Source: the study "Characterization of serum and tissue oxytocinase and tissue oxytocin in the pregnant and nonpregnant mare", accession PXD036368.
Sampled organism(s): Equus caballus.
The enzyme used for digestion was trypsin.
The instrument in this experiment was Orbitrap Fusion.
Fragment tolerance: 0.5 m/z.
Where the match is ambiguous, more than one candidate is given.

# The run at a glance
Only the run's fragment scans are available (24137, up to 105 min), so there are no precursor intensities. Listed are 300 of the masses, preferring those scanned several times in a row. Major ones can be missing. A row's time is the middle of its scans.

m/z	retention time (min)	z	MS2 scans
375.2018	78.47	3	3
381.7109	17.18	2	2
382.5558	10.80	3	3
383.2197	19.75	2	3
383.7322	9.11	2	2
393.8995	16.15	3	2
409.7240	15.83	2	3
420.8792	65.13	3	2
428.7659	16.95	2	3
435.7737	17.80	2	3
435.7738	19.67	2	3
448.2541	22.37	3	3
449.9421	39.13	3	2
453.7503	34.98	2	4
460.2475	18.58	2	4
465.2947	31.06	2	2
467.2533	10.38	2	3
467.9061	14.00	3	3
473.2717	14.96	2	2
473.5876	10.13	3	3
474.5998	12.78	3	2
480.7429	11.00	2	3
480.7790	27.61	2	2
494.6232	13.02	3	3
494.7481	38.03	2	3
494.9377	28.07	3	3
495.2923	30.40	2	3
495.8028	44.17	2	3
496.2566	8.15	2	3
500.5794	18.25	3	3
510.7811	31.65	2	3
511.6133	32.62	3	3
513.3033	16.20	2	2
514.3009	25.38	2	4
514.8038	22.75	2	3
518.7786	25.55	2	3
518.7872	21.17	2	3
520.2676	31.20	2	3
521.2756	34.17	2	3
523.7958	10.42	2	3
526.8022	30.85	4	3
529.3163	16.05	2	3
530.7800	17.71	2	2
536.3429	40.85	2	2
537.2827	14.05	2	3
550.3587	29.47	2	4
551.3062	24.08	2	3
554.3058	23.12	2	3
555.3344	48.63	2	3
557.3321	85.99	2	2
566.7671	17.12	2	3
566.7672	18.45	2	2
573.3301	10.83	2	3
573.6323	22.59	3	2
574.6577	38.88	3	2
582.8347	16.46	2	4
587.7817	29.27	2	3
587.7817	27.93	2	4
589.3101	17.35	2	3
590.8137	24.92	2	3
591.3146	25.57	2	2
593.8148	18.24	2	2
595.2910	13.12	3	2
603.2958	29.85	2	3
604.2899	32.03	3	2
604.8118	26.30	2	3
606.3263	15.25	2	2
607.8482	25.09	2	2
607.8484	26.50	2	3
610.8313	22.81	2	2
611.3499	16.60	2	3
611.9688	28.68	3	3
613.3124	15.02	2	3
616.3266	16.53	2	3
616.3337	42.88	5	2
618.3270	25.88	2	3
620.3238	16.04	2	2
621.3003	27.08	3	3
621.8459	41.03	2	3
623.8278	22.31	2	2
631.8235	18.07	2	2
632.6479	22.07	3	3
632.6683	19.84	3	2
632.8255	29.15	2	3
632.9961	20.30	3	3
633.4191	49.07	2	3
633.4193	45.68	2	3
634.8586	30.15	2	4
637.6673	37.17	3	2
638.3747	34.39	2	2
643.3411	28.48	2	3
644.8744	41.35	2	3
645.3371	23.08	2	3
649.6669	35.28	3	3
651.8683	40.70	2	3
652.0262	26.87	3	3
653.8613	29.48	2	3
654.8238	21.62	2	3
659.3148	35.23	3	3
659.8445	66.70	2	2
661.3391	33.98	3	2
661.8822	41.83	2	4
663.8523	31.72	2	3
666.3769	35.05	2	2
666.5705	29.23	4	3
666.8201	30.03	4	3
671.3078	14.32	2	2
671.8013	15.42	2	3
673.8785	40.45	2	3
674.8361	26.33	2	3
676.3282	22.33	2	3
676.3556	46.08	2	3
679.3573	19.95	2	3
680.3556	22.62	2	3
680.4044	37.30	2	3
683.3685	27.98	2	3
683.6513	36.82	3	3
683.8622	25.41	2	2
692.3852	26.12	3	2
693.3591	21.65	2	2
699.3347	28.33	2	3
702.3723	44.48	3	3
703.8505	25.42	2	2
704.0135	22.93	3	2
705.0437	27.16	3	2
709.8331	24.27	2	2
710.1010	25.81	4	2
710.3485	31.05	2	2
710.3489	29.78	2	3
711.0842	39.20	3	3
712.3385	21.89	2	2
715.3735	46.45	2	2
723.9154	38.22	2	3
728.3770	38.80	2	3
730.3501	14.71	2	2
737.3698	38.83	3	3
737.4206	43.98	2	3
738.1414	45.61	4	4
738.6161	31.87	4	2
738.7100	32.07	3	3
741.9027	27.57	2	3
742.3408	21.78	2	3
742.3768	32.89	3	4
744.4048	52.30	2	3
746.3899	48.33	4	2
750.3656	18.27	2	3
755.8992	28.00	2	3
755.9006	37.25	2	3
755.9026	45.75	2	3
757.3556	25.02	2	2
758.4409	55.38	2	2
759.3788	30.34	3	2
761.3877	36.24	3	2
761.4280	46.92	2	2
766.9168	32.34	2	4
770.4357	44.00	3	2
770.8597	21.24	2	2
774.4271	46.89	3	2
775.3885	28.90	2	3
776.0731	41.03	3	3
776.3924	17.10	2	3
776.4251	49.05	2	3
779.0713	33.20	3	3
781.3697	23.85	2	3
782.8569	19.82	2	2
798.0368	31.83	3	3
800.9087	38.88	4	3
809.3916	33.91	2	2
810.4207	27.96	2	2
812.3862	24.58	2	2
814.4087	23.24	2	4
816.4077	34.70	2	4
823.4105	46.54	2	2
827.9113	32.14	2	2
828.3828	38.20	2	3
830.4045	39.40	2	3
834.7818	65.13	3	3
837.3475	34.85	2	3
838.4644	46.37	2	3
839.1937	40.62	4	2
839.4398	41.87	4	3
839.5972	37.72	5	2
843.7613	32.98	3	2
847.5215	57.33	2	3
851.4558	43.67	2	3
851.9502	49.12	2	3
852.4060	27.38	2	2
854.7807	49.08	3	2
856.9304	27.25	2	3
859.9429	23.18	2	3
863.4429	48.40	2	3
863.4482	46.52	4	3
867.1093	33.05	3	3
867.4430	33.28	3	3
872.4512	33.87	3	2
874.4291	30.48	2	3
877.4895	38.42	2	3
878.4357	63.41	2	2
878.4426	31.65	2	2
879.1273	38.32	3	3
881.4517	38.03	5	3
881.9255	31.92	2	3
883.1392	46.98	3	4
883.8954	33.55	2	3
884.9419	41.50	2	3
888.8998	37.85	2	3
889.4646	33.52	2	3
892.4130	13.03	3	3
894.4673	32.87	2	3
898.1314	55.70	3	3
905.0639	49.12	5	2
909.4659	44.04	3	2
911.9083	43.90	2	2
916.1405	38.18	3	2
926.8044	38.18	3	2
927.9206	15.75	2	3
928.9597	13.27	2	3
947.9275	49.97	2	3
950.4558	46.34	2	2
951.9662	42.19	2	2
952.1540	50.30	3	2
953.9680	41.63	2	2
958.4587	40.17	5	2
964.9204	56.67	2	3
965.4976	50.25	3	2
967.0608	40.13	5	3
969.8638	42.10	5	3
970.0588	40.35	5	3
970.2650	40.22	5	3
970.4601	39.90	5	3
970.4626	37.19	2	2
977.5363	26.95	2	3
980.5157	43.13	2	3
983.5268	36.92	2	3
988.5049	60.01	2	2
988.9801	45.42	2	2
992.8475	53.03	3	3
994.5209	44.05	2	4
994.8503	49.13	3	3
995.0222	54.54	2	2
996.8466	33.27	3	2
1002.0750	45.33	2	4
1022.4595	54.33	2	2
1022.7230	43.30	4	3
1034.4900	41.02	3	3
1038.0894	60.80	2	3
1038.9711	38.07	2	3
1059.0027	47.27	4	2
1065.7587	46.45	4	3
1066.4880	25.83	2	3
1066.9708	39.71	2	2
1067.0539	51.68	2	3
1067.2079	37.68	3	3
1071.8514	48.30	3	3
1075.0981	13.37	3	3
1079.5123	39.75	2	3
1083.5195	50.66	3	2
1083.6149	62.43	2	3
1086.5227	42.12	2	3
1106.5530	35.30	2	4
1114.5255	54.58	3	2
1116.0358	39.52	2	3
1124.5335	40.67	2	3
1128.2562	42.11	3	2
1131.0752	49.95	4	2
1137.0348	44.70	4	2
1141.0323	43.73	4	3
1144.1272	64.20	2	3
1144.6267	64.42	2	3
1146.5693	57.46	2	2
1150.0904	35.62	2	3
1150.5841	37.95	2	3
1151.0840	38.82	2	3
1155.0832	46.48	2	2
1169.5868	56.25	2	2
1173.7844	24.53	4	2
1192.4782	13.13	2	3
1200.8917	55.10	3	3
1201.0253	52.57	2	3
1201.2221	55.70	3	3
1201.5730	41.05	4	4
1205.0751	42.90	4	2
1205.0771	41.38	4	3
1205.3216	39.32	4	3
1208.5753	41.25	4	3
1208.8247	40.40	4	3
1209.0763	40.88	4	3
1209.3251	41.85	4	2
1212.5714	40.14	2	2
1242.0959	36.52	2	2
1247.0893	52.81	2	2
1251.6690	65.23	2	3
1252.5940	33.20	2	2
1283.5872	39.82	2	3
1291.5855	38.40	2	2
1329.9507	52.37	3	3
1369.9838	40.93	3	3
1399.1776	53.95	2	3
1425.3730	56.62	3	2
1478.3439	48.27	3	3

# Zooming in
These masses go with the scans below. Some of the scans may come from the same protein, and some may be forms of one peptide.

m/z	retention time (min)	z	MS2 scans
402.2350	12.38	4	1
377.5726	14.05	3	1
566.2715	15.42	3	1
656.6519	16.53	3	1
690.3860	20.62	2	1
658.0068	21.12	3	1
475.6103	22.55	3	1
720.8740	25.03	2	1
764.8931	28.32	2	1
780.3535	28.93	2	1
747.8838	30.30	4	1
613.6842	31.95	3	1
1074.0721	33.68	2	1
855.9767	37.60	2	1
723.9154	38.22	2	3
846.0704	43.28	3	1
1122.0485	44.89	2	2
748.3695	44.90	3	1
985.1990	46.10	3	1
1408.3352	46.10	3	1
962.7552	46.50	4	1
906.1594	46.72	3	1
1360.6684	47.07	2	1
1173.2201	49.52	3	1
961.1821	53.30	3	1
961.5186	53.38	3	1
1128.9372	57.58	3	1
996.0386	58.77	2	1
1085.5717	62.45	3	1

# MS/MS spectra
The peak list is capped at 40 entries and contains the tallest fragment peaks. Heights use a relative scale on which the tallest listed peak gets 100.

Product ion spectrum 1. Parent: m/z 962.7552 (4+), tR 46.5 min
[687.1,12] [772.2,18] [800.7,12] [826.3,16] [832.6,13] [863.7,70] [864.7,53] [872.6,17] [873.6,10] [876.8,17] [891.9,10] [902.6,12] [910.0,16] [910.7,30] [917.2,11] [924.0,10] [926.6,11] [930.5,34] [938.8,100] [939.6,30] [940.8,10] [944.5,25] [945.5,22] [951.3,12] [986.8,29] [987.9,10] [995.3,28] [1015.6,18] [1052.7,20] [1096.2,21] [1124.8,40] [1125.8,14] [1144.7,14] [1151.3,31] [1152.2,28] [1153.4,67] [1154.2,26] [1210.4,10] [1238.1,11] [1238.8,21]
Leading candidate: GYTGKPITDVINIGIGGSDLGPLM(ox)VTEALKPYSSGGPR with an M+1 precursor
Match probability: 65%
Could also be: GYTGKPITDVINIGIGGSDLGP(ox)LMVTEALKPYSSGGPR with an M+1 precursor (prob. 10%); GYTGKPITDVINIGIGGSDLGPLMVTEALKP(ox)YSSGGPR with an M+1 precursor (prob. 5%); GYTGKPITDVINIGIGGSDLGPLMVTEALKPYSSGGP(ox)R with an M+1 precursor (prob. 5%)
The fragments leave the site open.
Source protein: Glucose-6-phosphate isomerase (GPI, A0A9L0SXU9)
Explained peaks (first sequence):
y17++ 910.0
y18++ 938.8
y19++ 995.3
y20++ 1052.7
y21++ 1096.2
y22++ 1124.8
y23++ 1153.4
y25++ 1238.1
y26+++ 863.7
b13++ 687.1
b15++ 772.2
b16++ 800.7
b18++ 872.6
b20++ 986.8

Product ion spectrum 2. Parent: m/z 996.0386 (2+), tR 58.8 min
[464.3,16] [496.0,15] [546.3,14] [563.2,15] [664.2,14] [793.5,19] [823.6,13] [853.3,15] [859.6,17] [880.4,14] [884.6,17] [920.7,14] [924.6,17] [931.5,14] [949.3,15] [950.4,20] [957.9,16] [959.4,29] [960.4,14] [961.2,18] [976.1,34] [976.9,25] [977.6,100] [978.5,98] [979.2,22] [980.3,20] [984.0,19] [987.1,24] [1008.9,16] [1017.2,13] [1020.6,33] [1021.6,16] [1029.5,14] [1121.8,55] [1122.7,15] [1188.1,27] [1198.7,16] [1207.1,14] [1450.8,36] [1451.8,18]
Leading candidate: AIENIDTLTNLESLFLGK
Match probability: 90%
Could also be: n/a
Source protein: Protein phosphatase 1 regulatory subunit 7 (PPP1R7, F7AYA6)
Explained peaks:
y4 464.3
y7 793.5
y9 1020.6
y10 1121.8
y13 1450.8
b11 1198.7
precursor-H2O++ 987.1
y9 iso1 1021.6
y10 iso1 1122.7
y13 iso1 1451.8

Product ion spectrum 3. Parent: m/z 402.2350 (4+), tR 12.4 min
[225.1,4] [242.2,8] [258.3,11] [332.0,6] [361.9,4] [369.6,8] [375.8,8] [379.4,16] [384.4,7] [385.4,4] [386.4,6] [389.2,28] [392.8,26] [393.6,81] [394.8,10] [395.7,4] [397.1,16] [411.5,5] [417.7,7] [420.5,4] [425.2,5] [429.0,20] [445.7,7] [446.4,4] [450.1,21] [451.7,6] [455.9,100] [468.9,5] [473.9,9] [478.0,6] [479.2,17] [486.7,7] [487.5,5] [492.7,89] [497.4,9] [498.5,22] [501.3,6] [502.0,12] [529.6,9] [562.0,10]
Leading candidate: LQNKEHVIEALRR
Match probability: 99%
Could also be: n/a
Source protein: Ribosomal protein L10 (RPL10, F7AYR2)
Explained peaks:
y4++ 258.3
y6++ 379.4
y7++ 429.0
y9++ 562.0
y11+++ 455.9
b2 242.2
b6++ 375.8
b7++ 425.2
b2-NH3 225.1
y8++ or y4-H2O 497.4
y12+++ or y4-NH3 498.5

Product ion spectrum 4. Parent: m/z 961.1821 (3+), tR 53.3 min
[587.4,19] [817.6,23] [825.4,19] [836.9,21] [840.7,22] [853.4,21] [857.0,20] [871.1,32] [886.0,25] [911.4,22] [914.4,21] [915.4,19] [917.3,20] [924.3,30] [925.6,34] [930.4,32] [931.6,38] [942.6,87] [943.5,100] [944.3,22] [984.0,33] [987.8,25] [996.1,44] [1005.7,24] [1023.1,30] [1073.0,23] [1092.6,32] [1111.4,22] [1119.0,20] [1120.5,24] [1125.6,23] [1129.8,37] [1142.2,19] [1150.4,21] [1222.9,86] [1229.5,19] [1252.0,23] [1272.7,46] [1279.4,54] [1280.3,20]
Leading candidate: NPILWNVADVVIKFPEEDAPSTVLSK
Match probability: 90%
Could also be: n/a
Source protein: Dolichyl-diphosphooligosaccharide--protein glycosyltransferase subunit 2 (RPN2, A0A3Q2HJG0)
Explained peaks:
y12 1272.7
y16+++ 587.4
y17++ 930.4
y18++ 987.8
y19++ 1023.1
y20++ 1073.0
y21++ 1129.8
y22++ 1222.9
y23++ 1279.4
y23+++ 853.4
y9 or y25-H2O+++ 917.3

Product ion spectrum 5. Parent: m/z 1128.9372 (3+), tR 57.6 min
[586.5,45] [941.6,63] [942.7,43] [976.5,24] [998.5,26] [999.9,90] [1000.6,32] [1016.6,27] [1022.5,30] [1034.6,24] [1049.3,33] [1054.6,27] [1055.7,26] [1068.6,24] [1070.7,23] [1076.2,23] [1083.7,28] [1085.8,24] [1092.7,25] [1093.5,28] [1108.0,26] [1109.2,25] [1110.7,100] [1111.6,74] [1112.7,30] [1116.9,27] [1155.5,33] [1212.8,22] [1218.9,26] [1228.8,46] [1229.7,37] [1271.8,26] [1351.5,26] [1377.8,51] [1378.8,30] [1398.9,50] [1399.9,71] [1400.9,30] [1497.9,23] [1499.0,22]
Leading candidate: ASLDRPFTSLESAFYSIVGLSSLGAQVPDVKK with an M+2 precursor
Match probability: 90%
Could also be: n/a
Source protein: Dolichyl-diphosphooligosaccharide--protein glycosyltransferase subunit 2 (RPN2, A0A3Q2HJG0)
Explained peaks:
y5 586.5
y9 941.6
y10 1054.6
y12 1228.8
y14 1398.9
y15 1497.9
y21++ 1083.7
y28+++ 999.9
b10-H2O 1070.7
b23-H2O++ 1212.8
y9 iso1 942.7
y12 iso1 1229.7

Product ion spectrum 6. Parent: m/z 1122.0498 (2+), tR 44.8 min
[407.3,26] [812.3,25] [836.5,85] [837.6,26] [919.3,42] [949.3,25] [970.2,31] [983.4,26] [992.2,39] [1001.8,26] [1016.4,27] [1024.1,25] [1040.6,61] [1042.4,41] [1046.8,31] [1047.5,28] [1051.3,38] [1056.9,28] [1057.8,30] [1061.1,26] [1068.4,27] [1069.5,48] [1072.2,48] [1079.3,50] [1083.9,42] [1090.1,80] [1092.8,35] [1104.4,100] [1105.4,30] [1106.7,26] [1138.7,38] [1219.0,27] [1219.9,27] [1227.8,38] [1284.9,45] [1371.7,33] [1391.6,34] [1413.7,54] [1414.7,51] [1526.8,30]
Leading candidate: LSAASTWLEDEGFGATTVM(ox)LK
Match probability: 90%
Could also be: n/a
Source protein: Hypoxia up-regulated protein 1 (HYOU1, A0A9L0R567)
Explained peaks:
y3 407.3
y8 836.5
y9 983.4
y10 1040.6
y13 1413.7
y14 1526.8
y8 iso1 837.6
y13 iso1 1414.7

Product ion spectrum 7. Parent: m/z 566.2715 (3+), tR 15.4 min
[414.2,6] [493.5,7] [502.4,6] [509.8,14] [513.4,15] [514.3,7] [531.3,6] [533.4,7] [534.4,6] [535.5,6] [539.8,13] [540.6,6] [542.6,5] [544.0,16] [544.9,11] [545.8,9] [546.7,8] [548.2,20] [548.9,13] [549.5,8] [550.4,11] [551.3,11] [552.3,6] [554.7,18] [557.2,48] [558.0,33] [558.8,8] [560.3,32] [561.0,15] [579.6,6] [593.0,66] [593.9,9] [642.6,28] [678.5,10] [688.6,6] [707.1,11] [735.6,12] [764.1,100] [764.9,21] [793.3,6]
Leading candidate: GLGGEVPGSHQGADPYR
Match probability: 99%
Could also be: n/a
Source protein: Transmembrane protein 205 (TMEM205, F7CLB0)
Explained peaks:
y4 550.4
y6 678.5
y11++ 593.0
y12++ 642.6
y13++ 707.1
y14++ 735.6
y15++ 764.1
b5 414.2
b6 513.4
y4-NH3 533.4
precursor-H2O+++ 560.3
b6 iso1 514.3

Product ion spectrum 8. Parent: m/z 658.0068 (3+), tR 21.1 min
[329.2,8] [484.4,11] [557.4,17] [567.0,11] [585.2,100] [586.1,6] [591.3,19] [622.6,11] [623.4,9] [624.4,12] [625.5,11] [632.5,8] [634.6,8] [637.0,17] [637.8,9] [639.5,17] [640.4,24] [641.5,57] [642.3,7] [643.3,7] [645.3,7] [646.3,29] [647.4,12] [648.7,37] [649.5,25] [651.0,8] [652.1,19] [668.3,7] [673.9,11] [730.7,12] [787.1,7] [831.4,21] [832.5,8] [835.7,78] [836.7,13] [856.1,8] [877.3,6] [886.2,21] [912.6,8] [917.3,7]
Leading candidate: SNTPILVDGKDVM(ox)PEVNK
Match probability: 95%
Could also be: n/a
Source protein: Glucose-6-phosphate isomerase (GPI, A0A9L0SXU9)
Explained peaks:
y10++ 567.0
y11++ 624.4
y12++ 673.9
y13++ 730.7
y14++ 787.1
y15++ 835.7
y16++ 886.2
y16+++ 591.3
y16-H2O+++ 585.2
precursor-H2O+++ 652.1

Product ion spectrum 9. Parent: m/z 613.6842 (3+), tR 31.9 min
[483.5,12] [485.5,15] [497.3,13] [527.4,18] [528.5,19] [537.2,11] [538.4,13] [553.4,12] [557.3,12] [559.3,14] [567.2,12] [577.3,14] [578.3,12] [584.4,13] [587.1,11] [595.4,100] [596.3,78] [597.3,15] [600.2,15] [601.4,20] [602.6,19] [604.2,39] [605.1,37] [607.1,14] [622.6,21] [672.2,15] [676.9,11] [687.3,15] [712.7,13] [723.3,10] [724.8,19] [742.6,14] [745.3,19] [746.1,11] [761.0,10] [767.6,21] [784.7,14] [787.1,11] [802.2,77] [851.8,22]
Leading candidate: HVIFVPAGSSLEDVLKK
Match probability: 99%
Could also be: n/a
Source protein: Transcobalamin-2 (TCN2, A0A9L0TR27)
Explained peaks:
y10++ 538.4
y12++ 622.6
y13++ 672.2
y15++ 802.2
y16++ 851.8
b4 497.3
b13++ 676.9

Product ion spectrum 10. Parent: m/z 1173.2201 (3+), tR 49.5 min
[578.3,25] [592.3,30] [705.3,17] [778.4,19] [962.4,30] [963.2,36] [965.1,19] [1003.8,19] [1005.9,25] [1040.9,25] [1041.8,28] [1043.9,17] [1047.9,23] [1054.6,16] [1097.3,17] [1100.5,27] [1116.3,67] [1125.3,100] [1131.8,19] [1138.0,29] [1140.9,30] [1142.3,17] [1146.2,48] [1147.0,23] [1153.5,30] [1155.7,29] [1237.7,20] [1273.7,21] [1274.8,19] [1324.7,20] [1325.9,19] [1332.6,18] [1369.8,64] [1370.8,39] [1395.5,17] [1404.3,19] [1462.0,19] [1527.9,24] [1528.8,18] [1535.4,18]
Leading candidate: ANLDPSNVDSLFYAAQSSQALSGC(cam)EISISNETK with an M+1 precursor
Match probability: 55%
Could also be: n/a
Source protein: Dolichyl-diphosphooligosaccharide--protein glycosyltransferase subunit 2 (RPN2, A0A3Q2HJG0), if the peptide is right
Explained peaks:
y5 578.3
y7 778.4
y11 1237.7
y12 1324.7
y19++ 1005.9
b12 1273.7
b21++ 1097.3
b22++ 1140.9
b22-H2O++ 1131.8
b20++ or y20++ 1040.9
b12 iso1 1274.8
y12 iso1 1325.9

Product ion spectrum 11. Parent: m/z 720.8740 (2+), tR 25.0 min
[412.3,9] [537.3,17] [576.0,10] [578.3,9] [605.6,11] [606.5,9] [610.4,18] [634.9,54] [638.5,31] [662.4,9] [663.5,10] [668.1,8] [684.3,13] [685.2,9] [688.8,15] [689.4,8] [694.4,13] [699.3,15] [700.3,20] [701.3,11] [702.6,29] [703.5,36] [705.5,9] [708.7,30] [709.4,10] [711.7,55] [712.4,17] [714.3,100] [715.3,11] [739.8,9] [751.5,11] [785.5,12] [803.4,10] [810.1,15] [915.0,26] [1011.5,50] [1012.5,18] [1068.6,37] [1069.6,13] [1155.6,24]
Leading candidate: ATLSGPYLTSVM(ox)GK
Match probability: 99%
Could also be: n/a
Source protein: Transcobalamin-2 (TCN2, A0A9L0TR27)
Explained peaks:
y5 537.3
y6 638.5
y7 751.5
y9 1011.5
y10 1068.6
y11 1155.6
y11++ 578.3
y12++ 634.9
b8 803.4
b5-H2O 412.3
b8-H2O 785.5
a7 662.4
precursor-H2O++ 711.7
y9 iso1 1012.5
y10 iso1 1069.6

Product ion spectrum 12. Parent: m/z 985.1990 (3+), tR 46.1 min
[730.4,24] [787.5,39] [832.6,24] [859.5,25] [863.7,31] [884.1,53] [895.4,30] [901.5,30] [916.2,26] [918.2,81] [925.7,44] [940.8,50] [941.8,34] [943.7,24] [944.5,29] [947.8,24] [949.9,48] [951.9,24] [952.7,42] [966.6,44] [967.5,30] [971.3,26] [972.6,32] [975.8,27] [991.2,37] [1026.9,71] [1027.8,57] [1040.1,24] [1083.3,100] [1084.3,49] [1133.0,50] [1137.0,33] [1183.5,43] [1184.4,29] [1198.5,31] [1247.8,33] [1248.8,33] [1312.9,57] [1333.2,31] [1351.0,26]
Leading candidate: LSKEETVLATIQALQTASHLSQQADLR with an M+2 precursor
Match probability: 85%
Could also be: n/a
Source protein: Dolichyl-diphosphooligosaccharide--protein glycosyltransferase subunit 2 (RPN2, A0A3Q2HJG0)
Explained peaks:
y6 730.4
y16++ 884.1
y17++ 940.8
y18++ 991.2
y19++ 1026.9
y20++ 1083.3
y21++ 1133.0
y22++ 1183.5
y23++ 1247.8
y25+++ 918.2
b7 787.5
b9 971.3
b25++ 1333.2

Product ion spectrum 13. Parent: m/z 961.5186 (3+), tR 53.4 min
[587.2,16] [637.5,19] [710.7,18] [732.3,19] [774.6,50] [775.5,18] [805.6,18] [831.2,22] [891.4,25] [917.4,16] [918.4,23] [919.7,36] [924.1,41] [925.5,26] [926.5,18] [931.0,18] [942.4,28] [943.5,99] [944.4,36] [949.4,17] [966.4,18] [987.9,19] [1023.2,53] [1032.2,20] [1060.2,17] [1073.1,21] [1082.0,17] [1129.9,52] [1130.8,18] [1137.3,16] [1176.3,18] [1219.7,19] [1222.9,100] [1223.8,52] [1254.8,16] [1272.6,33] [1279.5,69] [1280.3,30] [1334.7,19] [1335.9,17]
Leading candidate: NPILWNVADVVIKFPEEDAPSTVLSK with an M+1 precursor
Match probability: 99%
Could also be: n/a
Source protein: Dolichyl-diphosphooligosaccharide--protein glycosyltransferase subunit 2 (RPN2, A0A3Q2HJG0)
Explained peaks:
y9 917.4
y12 1272.6
y13++ 710.7
y14++ 774.6
y15++ 831.2
y18++ 987.9
y19++ 1023.2
y20++ 1073.1
y21++ 1129.9
y22++ 1222.9
y23++ 1279.5
b12 1334.7
b13++ 732.3
b14++ 805.6
b16++ 918.4

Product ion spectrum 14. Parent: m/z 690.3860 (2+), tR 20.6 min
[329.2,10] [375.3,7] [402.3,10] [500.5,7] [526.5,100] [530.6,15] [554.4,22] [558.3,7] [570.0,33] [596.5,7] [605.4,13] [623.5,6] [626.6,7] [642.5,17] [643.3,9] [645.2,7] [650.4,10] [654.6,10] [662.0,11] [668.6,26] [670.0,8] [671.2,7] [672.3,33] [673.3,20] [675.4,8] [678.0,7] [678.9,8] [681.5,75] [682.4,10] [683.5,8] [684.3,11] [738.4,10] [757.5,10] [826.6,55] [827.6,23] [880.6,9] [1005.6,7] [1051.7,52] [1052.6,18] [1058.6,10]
Leading candidate: VAASPQPSPGLSLR
Match probability: 90%
Could also be: n/a
Source protein: Prostaglandin F2 receptor negative regulator (PTGFRN, A0A3Q2I8G7)
Explained peaks:
y3 375.3
y6 642.5
y8 826.6
y10 1051.7
y10++ 526.5
y11++ 570.0
y12++ 605.4
b4 329.2
b6 554.4
b8 738.4
b11 1005.6
y12-H2O++ 596.5
a7 623.5
precursor-H2O++ 681.5
y6 iso1 643.3
y8 iso1 827.6
y10 iso1 1052.6

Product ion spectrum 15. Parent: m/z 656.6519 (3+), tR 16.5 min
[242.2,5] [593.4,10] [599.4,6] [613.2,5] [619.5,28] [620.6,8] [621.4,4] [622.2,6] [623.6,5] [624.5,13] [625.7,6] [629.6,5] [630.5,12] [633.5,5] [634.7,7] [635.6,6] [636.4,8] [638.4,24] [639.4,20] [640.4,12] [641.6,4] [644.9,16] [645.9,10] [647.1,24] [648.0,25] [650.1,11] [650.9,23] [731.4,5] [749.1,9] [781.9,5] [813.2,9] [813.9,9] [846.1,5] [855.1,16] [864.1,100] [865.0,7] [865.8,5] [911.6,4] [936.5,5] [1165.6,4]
Leading candidate: LKTEGSDLC(cam)DKVSEMQK
Match probability: 99%
Could also be: n/a
Source protein: Dolichyl-diphosphooligosaccharide--protein glycosyltransferase subunit 1 (RPN1, A0A3Q2HGV6)
Explained peaks:
y5 622.2
y10++ 619.5
y13++ 749.1
y14++ 813.2
y15++ 864.1
b2 242.2
b7 731.4
b11++ 624.5
b14++ 781.9
b16++ 911.6
y15-H2O++ 855.1
b6-NH3 599.4
precursor-H2O+++ 650.9

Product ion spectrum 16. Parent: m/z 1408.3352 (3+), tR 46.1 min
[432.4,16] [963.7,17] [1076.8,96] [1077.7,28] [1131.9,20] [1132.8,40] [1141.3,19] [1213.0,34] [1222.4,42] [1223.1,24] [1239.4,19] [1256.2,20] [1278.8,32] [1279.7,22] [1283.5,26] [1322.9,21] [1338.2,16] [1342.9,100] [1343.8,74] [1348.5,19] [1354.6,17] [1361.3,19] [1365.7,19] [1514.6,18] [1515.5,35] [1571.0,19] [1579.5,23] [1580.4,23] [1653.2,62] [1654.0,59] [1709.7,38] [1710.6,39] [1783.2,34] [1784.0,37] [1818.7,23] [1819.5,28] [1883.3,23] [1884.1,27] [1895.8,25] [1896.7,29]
Leading candidate: AANSLEAFIFETQDKLYQPEYQEVSTEEQ(deam)REDISGR with an M+1 precursor
Match probability: 35%
Could also be: AANSLEAFIFETQDKLYQPEYQ(deam)EVSTEEQREDISGR with an M+1 precursor (prob. 30%); AANSLEAFIFETQDKLYQ(deam)PEYQEVSTEEQREDISGR with an M+1 precursor (prob. 15%)
Source protein: Hypoxia up-regulated protein 1 (HYOU1, A0A9L0R567)
Explained peaks (first sequence):
y4 432.4
y18++ 1076.8
y19++ 1141.3
y20++ 1222.4
y21++ 1278.8
y22++ 1342.9
y25++ 1515.5
y26++ 1579.5
y27++ 1653.2
y28++ 1709.7
y29++ 1783.2
y30++ 1818.7
y30+++ 1213.0
y31++ 1883.3
y31+++ 1256.2
y33+++ 1322.9
b32++ 1895.8
y26-H2O++ or y26-NH3++ 1571.0

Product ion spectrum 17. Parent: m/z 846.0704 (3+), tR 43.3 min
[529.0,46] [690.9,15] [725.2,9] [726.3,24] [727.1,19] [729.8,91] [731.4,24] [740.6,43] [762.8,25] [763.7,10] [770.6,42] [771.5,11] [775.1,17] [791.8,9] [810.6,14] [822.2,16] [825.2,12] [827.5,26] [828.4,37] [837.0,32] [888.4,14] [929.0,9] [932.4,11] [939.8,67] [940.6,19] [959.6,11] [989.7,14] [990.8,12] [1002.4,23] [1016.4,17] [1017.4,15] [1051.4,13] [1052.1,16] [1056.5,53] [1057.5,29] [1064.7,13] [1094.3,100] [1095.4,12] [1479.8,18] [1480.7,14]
Leading candidate: SEDLLDYGPFKDVPAYSQDTFK with an M+1 precursor
Match probability: 90%
Could also be: n/a
Source protein: Dolichyl-diphosphooligosaccharide--protein glycosyltransferase subunit 1 (RPN1, A0A3Q2HGV6)
Explained peaks:
y6 725.2
y7 888.4
y8 959.6
y9 1056.5
y9++ 529.0
y14++ 822.2
y16++ 932.4
y17++ 989.7
b13 1479.8
b13++ 740.6
b13-H2O++ 731.4
b12++ or y12-H2O++ 690.9
y9 iso1 1057.5
b13 iso1 1480.7

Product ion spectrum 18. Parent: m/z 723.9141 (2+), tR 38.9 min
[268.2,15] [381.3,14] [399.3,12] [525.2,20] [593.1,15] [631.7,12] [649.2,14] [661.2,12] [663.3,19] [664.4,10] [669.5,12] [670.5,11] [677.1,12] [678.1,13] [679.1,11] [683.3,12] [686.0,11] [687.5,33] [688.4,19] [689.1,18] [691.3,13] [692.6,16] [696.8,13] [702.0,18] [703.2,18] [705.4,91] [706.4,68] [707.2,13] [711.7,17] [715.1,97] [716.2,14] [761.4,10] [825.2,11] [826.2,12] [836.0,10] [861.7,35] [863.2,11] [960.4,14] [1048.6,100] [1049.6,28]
Leading candidate: LATLPNVYEVISK
Match probability: 60%
Could also be: n/a
Source protein: DNA replication licensing factor MCM5 (MCM5, A0A9L0RYX5), if the peptide is right
Explained peaks:
y9 1048.6
b4 399.3
b3-H2O 268.2
b4-H2O 381.3
b7-H2O 691.3
precursor-H2O++ 715.1
y9 iso1 1049.6

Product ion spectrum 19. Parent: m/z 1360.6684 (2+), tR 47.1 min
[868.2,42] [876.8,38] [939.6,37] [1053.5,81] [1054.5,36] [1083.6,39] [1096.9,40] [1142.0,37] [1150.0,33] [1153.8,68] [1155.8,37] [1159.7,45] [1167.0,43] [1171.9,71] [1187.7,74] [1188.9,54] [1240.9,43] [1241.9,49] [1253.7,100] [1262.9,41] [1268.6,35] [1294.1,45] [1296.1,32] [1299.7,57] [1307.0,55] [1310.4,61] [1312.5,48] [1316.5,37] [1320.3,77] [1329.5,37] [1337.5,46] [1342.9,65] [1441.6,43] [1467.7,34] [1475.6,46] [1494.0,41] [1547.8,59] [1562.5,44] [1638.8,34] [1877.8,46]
Leading candidate: TTSDLLLVM(ox)SNLYSLNAGSLTM(ox)SEK
Match probability: 85%
Could also be: n/a
Source protein: UTP--glucose-1-phosphate uridylyltransferase (UGP2, A0A9L0SRU3)
Explained peaks:
y8 868.2
y10 1053.5
y12 1253.7
y17 1877.8
y24++ 1310.4
b13 1467.7
y9 or y17++ 939.6
y10 iso1 1054.5

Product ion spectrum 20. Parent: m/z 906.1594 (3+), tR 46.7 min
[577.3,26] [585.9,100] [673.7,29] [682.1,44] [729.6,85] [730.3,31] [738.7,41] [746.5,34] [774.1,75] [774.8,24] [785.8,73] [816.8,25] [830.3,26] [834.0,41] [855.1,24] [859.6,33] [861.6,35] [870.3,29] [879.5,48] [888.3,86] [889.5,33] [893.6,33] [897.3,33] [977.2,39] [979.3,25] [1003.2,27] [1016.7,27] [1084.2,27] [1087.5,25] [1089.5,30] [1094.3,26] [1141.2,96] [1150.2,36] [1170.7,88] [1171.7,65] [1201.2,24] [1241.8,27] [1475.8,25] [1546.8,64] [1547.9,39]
Leading candidate: unknown

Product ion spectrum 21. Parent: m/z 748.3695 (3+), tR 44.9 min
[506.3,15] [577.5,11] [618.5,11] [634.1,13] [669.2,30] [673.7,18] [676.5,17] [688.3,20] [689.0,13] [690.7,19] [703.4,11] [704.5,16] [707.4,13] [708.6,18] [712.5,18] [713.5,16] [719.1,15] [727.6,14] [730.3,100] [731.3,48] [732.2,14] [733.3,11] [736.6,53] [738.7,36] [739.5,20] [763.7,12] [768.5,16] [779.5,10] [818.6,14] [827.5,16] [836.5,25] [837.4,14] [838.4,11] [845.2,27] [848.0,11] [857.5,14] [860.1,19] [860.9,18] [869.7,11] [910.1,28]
Leading candidate: LSAASTWLEDEGFGATTVM(ox)LK
Match probability: 90%
Could also be: n/a
Source protein: Hypoxia up-regulated protein 1 (HYOU1, A0A9L0R567)
Explained peaks:
y4 506.3
y6 708.6
y7 779.5
y8 836.5
y13++ 707.4
b13++ 704.5
b15++ 768.5
b17++ 869.7
y8 iso1 837.4

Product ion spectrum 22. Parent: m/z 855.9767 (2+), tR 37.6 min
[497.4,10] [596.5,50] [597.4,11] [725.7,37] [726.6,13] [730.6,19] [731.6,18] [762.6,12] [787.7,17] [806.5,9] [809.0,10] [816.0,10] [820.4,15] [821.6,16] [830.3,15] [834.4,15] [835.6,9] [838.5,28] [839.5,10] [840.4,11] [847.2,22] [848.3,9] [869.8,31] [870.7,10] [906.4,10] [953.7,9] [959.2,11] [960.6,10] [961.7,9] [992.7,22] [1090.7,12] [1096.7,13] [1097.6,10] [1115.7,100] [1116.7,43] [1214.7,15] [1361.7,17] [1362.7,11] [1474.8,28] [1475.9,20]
Leading candidate: HVIFVPAGSSLEDVLK
Match probability: 90%
Could also be: n/a
Source protein: Transcobalamin-2 (TCN2, A0A9L0TR27)
Explained peaks:
y11 1115.7
y12 1214.7
y13 1361.7
y14 1474.8
y15++ 787.7
b4 497.4
b5 596.5
b8 821.6
b11-H2O 1090.7
precursor-H2O++ 847.2
b5 iso1 597.4
y11 iso1 1116.7
y13 iso1 1362.7
y14 iso1 1475.9

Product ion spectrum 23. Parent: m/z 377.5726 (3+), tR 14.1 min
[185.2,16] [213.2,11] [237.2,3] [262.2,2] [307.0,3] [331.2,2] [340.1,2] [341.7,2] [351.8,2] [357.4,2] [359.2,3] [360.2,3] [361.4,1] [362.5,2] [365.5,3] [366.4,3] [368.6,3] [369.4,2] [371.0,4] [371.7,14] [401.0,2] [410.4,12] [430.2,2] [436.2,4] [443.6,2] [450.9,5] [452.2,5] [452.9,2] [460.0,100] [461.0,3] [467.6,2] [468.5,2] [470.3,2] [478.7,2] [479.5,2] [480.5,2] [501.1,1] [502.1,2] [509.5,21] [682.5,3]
Leading candidate: LVVHLTHALK
Match probability: 99%
Could also be: n/a
Source protein: Acetyl-CoA acetyltransferase, mitochondrial (ACAT1, F7CE45)
Explained peaks:
y6 682.5
y6++ 341.7
y7++ 410.4
y8++ 460.0
y9++ 509.5
b2 213.2
a2 185.2
precursor-H2O+++ 371.7

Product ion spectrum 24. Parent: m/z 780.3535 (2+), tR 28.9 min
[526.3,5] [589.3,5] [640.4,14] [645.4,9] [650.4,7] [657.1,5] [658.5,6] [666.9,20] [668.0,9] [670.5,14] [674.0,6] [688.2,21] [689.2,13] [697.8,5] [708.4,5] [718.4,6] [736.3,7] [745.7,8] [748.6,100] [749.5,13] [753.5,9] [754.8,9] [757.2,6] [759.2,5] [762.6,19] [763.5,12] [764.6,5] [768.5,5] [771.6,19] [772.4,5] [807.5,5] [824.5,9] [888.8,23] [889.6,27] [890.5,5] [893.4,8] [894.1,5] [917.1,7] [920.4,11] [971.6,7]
Leading candidate: DEQDTFAINSYTR
Match probability: 99%
Could also be: n/a
Source protein: Acetyl-CoA acetyltransferase, mitochondrial (ACAT1, F7CE45)
Explained peaks:
y4 526.3
y5 640.4
y6 753.5
y7 824.5
y8 971.6
y11++ 658.5
b5 589.3
b6 736.3
b8 920.4
b6-H2O 718.4
a6 708.4
precursor-H2O++ 771.6

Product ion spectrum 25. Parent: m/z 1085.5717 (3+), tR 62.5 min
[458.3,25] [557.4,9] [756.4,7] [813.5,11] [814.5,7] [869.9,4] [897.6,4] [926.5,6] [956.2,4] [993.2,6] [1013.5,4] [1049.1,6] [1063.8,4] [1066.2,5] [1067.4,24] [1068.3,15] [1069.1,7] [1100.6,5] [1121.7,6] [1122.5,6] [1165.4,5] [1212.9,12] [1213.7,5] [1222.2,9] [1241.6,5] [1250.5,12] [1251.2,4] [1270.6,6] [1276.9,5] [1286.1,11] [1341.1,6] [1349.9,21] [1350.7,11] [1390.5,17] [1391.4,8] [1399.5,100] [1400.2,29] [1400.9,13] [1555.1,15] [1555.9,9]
Leading candidate: ASLDRPFTSLESAFYSIVGLSSLGAQVPDVK
Match probability: 90%
Could also be: n/a
Source protein: Dolichyl-diphosphooligosaccharide--protein glycosyltransferase subunit 2 (RPN2, A0A3Q2HJG0)
Explained peaks:
y4 458.3
y5 557.4
y7 756.4
y8 813.5
y9 926.5
y10 1013.5
y11 1100.6
y13 1270.6
b18++ 993.2
b21++ 1121.7
b22++ 1165.4
b24++ 1250.5
b25++ 1286.1
b26++ 1349.9
b27++ 1399.5
b30++ 1555.1
b23-H2O++ 1212.9
b27-H2O++ 1390.5
y8 iso1 814.5

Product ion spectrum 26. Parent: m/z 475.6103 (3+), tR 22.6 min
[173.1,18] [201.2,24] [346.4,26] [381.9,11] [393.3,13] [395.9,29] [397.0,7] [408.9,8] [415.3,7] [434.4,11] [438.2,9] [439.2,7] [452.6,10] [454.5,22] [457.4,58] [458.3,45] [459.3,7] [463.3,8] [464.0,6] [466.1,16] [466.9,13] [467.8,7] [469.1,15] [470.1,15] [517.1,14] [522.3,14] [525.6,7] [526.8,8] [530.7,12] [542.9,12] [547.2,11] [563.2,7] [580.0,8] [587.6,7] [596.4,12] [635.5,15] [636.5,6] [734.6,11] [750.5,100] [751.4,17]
Leading candidate: RVHIGQVIM(ox)SIR
Match probability: 99%
Could also be: n/a
Source protein: Ribosomal protein L10 (RPL10, F7AYR2)
Explained peaks:
y4 522.3
y5 635.5
y6 734.6
b3 393.3
b6++ 346.4
b7++ 395.9
b8++ 452.6
y9++ or b9-H2O++ 517.1
y5 iso1 636.5

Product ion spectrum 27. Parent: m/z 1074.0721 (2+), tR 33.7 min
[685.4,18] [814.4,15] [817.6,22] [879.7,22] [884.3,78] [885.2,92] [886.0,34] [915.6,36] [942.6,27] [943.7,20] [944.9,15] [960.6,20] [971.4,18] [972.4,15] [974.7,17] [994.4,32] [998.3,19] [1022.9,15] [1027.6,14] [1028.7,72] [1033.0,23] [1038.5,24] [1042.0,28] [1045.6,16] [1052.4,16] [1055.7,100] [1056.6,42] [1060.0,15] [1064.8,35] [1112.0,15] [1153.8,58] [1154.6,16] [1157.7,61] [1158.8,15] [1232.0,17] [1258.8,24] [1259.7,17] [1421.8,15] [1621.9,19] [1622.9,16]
Leading candidate: LLQGIAEYTPKDGETIELR with an M+1 precursor
Match probability: 90%
Could also be: n/a
Source protein: Transcobalamin-2 (TCN2, A0A9L0TR27)
Explained peaks:
y7 817.6
y10 1157.7
y11 1258.8
y12 1421.8
y14 1621.9
y17++ 960.6
precursor-H2O++ 1064.8
y10 iso1 1158.8
y11 iso1 1259.7
y14 iso1 1622.9

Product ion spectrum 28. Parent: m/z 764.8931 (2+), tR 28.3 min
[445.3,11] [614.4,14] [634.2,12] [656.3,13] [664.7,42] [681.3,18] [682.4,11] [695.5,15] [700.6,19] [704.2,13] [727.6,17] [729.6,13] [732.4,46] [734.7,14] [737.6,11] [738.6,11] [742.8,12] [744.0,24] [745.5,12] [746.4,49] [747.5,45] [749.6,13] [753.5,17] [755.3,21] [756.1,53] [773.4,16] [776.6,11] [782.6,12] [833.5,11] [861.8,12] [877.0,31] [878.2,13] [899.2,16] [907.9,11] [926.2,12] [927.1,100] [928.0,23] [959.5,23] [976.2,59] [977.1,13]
Leading candidate: KAQELWGFTYGTK
Match probability: 90%
Could also be: n/a
Source protein: Transcobalamin-2 (TCN2, A0A9L0TR27)
Explained peaks:
y7 773.4
y8 959.5
precursor-H2O++ 756.1

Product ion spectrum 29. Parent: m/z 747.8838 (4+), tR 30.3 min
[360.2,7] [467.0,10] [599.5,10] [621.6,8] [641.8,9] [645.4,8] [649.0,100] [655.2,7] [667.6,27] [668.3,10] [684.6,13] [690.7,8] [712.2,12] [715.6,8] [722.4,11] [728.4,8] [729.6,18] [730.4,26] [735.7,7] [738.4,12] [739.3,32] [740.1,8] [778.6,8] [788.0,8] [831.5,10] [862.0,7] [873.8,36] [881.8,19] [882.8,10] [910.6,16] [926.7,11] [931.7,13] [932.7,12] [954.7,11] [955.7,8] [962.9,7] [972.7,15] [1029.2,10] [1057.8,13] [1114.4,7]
Leading candidate: KIEPELDGSSAVTSHDSSTN(deam)GLINFIKK
Match probability: 80%
Could also be: n/a
Source protein: Glucose-6-phosphate isomerase (GPI, A0A9L0SXU9), if the peptide is right
Explained peaks:
y8++ 467.0
y14++ 788.0
y15++ 831.5
y16++ 881.8
y17++ 931.7
y17+++ 621.6
y18+++ 645.4
y21+++ 722.4
y25+++ 873.8
b20++ 1029.2
b21++ 1057.8
b22++ 1114.4

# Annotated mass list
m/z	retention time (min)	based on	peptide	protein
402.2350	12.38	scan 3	LQNKEHVIEALRR	RPL10
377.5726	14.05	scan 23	LVVHLTHALK	ACAT1
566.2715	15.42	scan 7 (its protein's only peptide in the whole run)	GLGGEVPGSHQGADPYR	TMEM205 (rests on one peptide)
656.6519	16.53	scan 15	LKTEGSDLC(cam)DKVSEMQK	RPN1
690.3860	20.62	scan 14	VAASPQPSPGLSLR	PTGFRN
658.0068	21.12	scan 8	SNTPILVDGKDVM(ox)PEVNK	GPI
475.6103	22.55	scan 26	RVHIGQVIM(ox)SIR	RPL10
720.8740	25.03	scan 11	ATLSGPYLTSVM(ox)GK	TCN2
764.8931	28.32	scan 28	KAQELWGFTYGTK	TCN2
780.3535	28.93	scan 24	DEQDTFAINSYTR	ACAT1
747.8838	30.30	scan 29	KIEPELDGSSAVTSHDSSTN(deam)GLINFIKK (uncertain)	GPI, if the peptide is right
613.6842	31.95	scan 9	HVIFVPAGSSLEDVLKK	TCN2
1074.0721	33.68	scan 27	LLQGIAEYTPKDGETIELR with an M+1 precursor	TCN2
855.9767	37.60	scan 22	HVIFVPAGSSLEDVLK	TCN2
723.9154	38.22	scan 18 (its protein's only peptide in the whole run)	LATLPNVYEVISK (uncertain)	MCM5, if the peptide is right (rests on one peptide)
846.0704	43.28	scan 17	SEDLLDYGPFKDVPAYSQDTFK with an M+1 precursor	RPN1
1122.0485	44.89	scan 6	LSAASTWLEDEGFGATTVM(ox)LK	HYOU1
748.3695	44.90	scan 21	LSAASTWLEDEGFGATTVM(ox)LK	HYOU1
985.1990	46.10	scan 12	LSKEETVLATIQALQTASHLSQQADLR with an M+2 precursor	RPN2
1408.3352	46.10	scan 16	AANSLEAFIFETQDKLYQPEYQEVSTEEQ(deam)REDISGR with an M+1 precursor (uncertain)	HYOU1
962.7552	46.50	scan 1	GYTGKPITDVINIGIGGSDLGPLM(ox)VTEALKPYSSGGPR with an M+1 precursor (site uncertain)	GPI
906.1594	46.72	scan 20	unassigned	-
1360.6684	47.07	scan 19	TTSDLLLVM(ox)SNLYSLNAGSLTM(ox)SEK	UGP2
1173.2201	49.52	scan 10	ANLDPSNVDSLFYAAQSSQALSGC(cam)EISISNETK with an M+1 precursor (uncertain)	RPN2, if the peptide is right
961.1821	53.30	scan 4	NPILWNVADVVIKFPEEDAPSTVLSK	RPN2
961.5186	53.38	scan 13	NPILWNVADVVIKFPEEDAPSTVLSK with an M+1 precursor	RPN2
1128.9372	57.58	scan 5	ASLDRPFTSLESAFYSIVGLSSLGAQVPDVKK with an M+2 precursor	RPN2
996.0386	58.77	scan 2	AIENIDTLTNLESLFLGK	PPP1R7
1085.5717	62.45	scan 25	ASLDRPFTSLESAFYSIVGLSSLGAQVPDVK	RPN2

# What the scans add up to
- Scans 1 and 8: 2 peptides of Glucose-6-phosphate isomerase (GPI, A0A9L0SXU9). These scans cover residues 195-212 and 231-268 of its 646 residues. Scan 29 may belong here too.
- Scans 3 and 26: 2 peptides of Ribosomal protein L10 (RPL10, F7AYR2). These scans cover residues 142-153 and 156-168 of its 228 residues.
- Scans 4, 5, 12, 13 and 25: 4 peptides of Dolichyl-diphosphooligosaccharide--protein glycosyltransferase subunit 2 (RPN2, A0A3Q2HJG0). These scans cover residues 39-70, 152-178 and 492-517 of its 647 residues. Scan 10 may belong here too.
- Scans 6, 16 and 21: 2 peptides of Hypoxia up-regulated protein 1 (HYOU1, A0A9L0R567). These scans cover residues 748-804 of its 1007 residues.
- Scans 9, 11, 22, 27 and 28: 5 peptides of Transcobalamin-2 (TCN2, A0A9L0TR27). These scans cover residues 557-599 and 617-635 of its 639 residues.
- Scans 15 and 17: 2 peptides of Dolichyl-diphosphooligosaccharide--protein glycosyltransferase subunit 1 (RPN1, A0A3Q2HGV6). These scans cover residues 196-217 and 555-571 of its 625 residues.
- Scans 23 and 24: 2 peptides of Acetyl-CoA acetyltransferase, mitochondrial (ACAT1, F7CE45). These scans cover residues 209-221 and 394-403 of its 427 residues.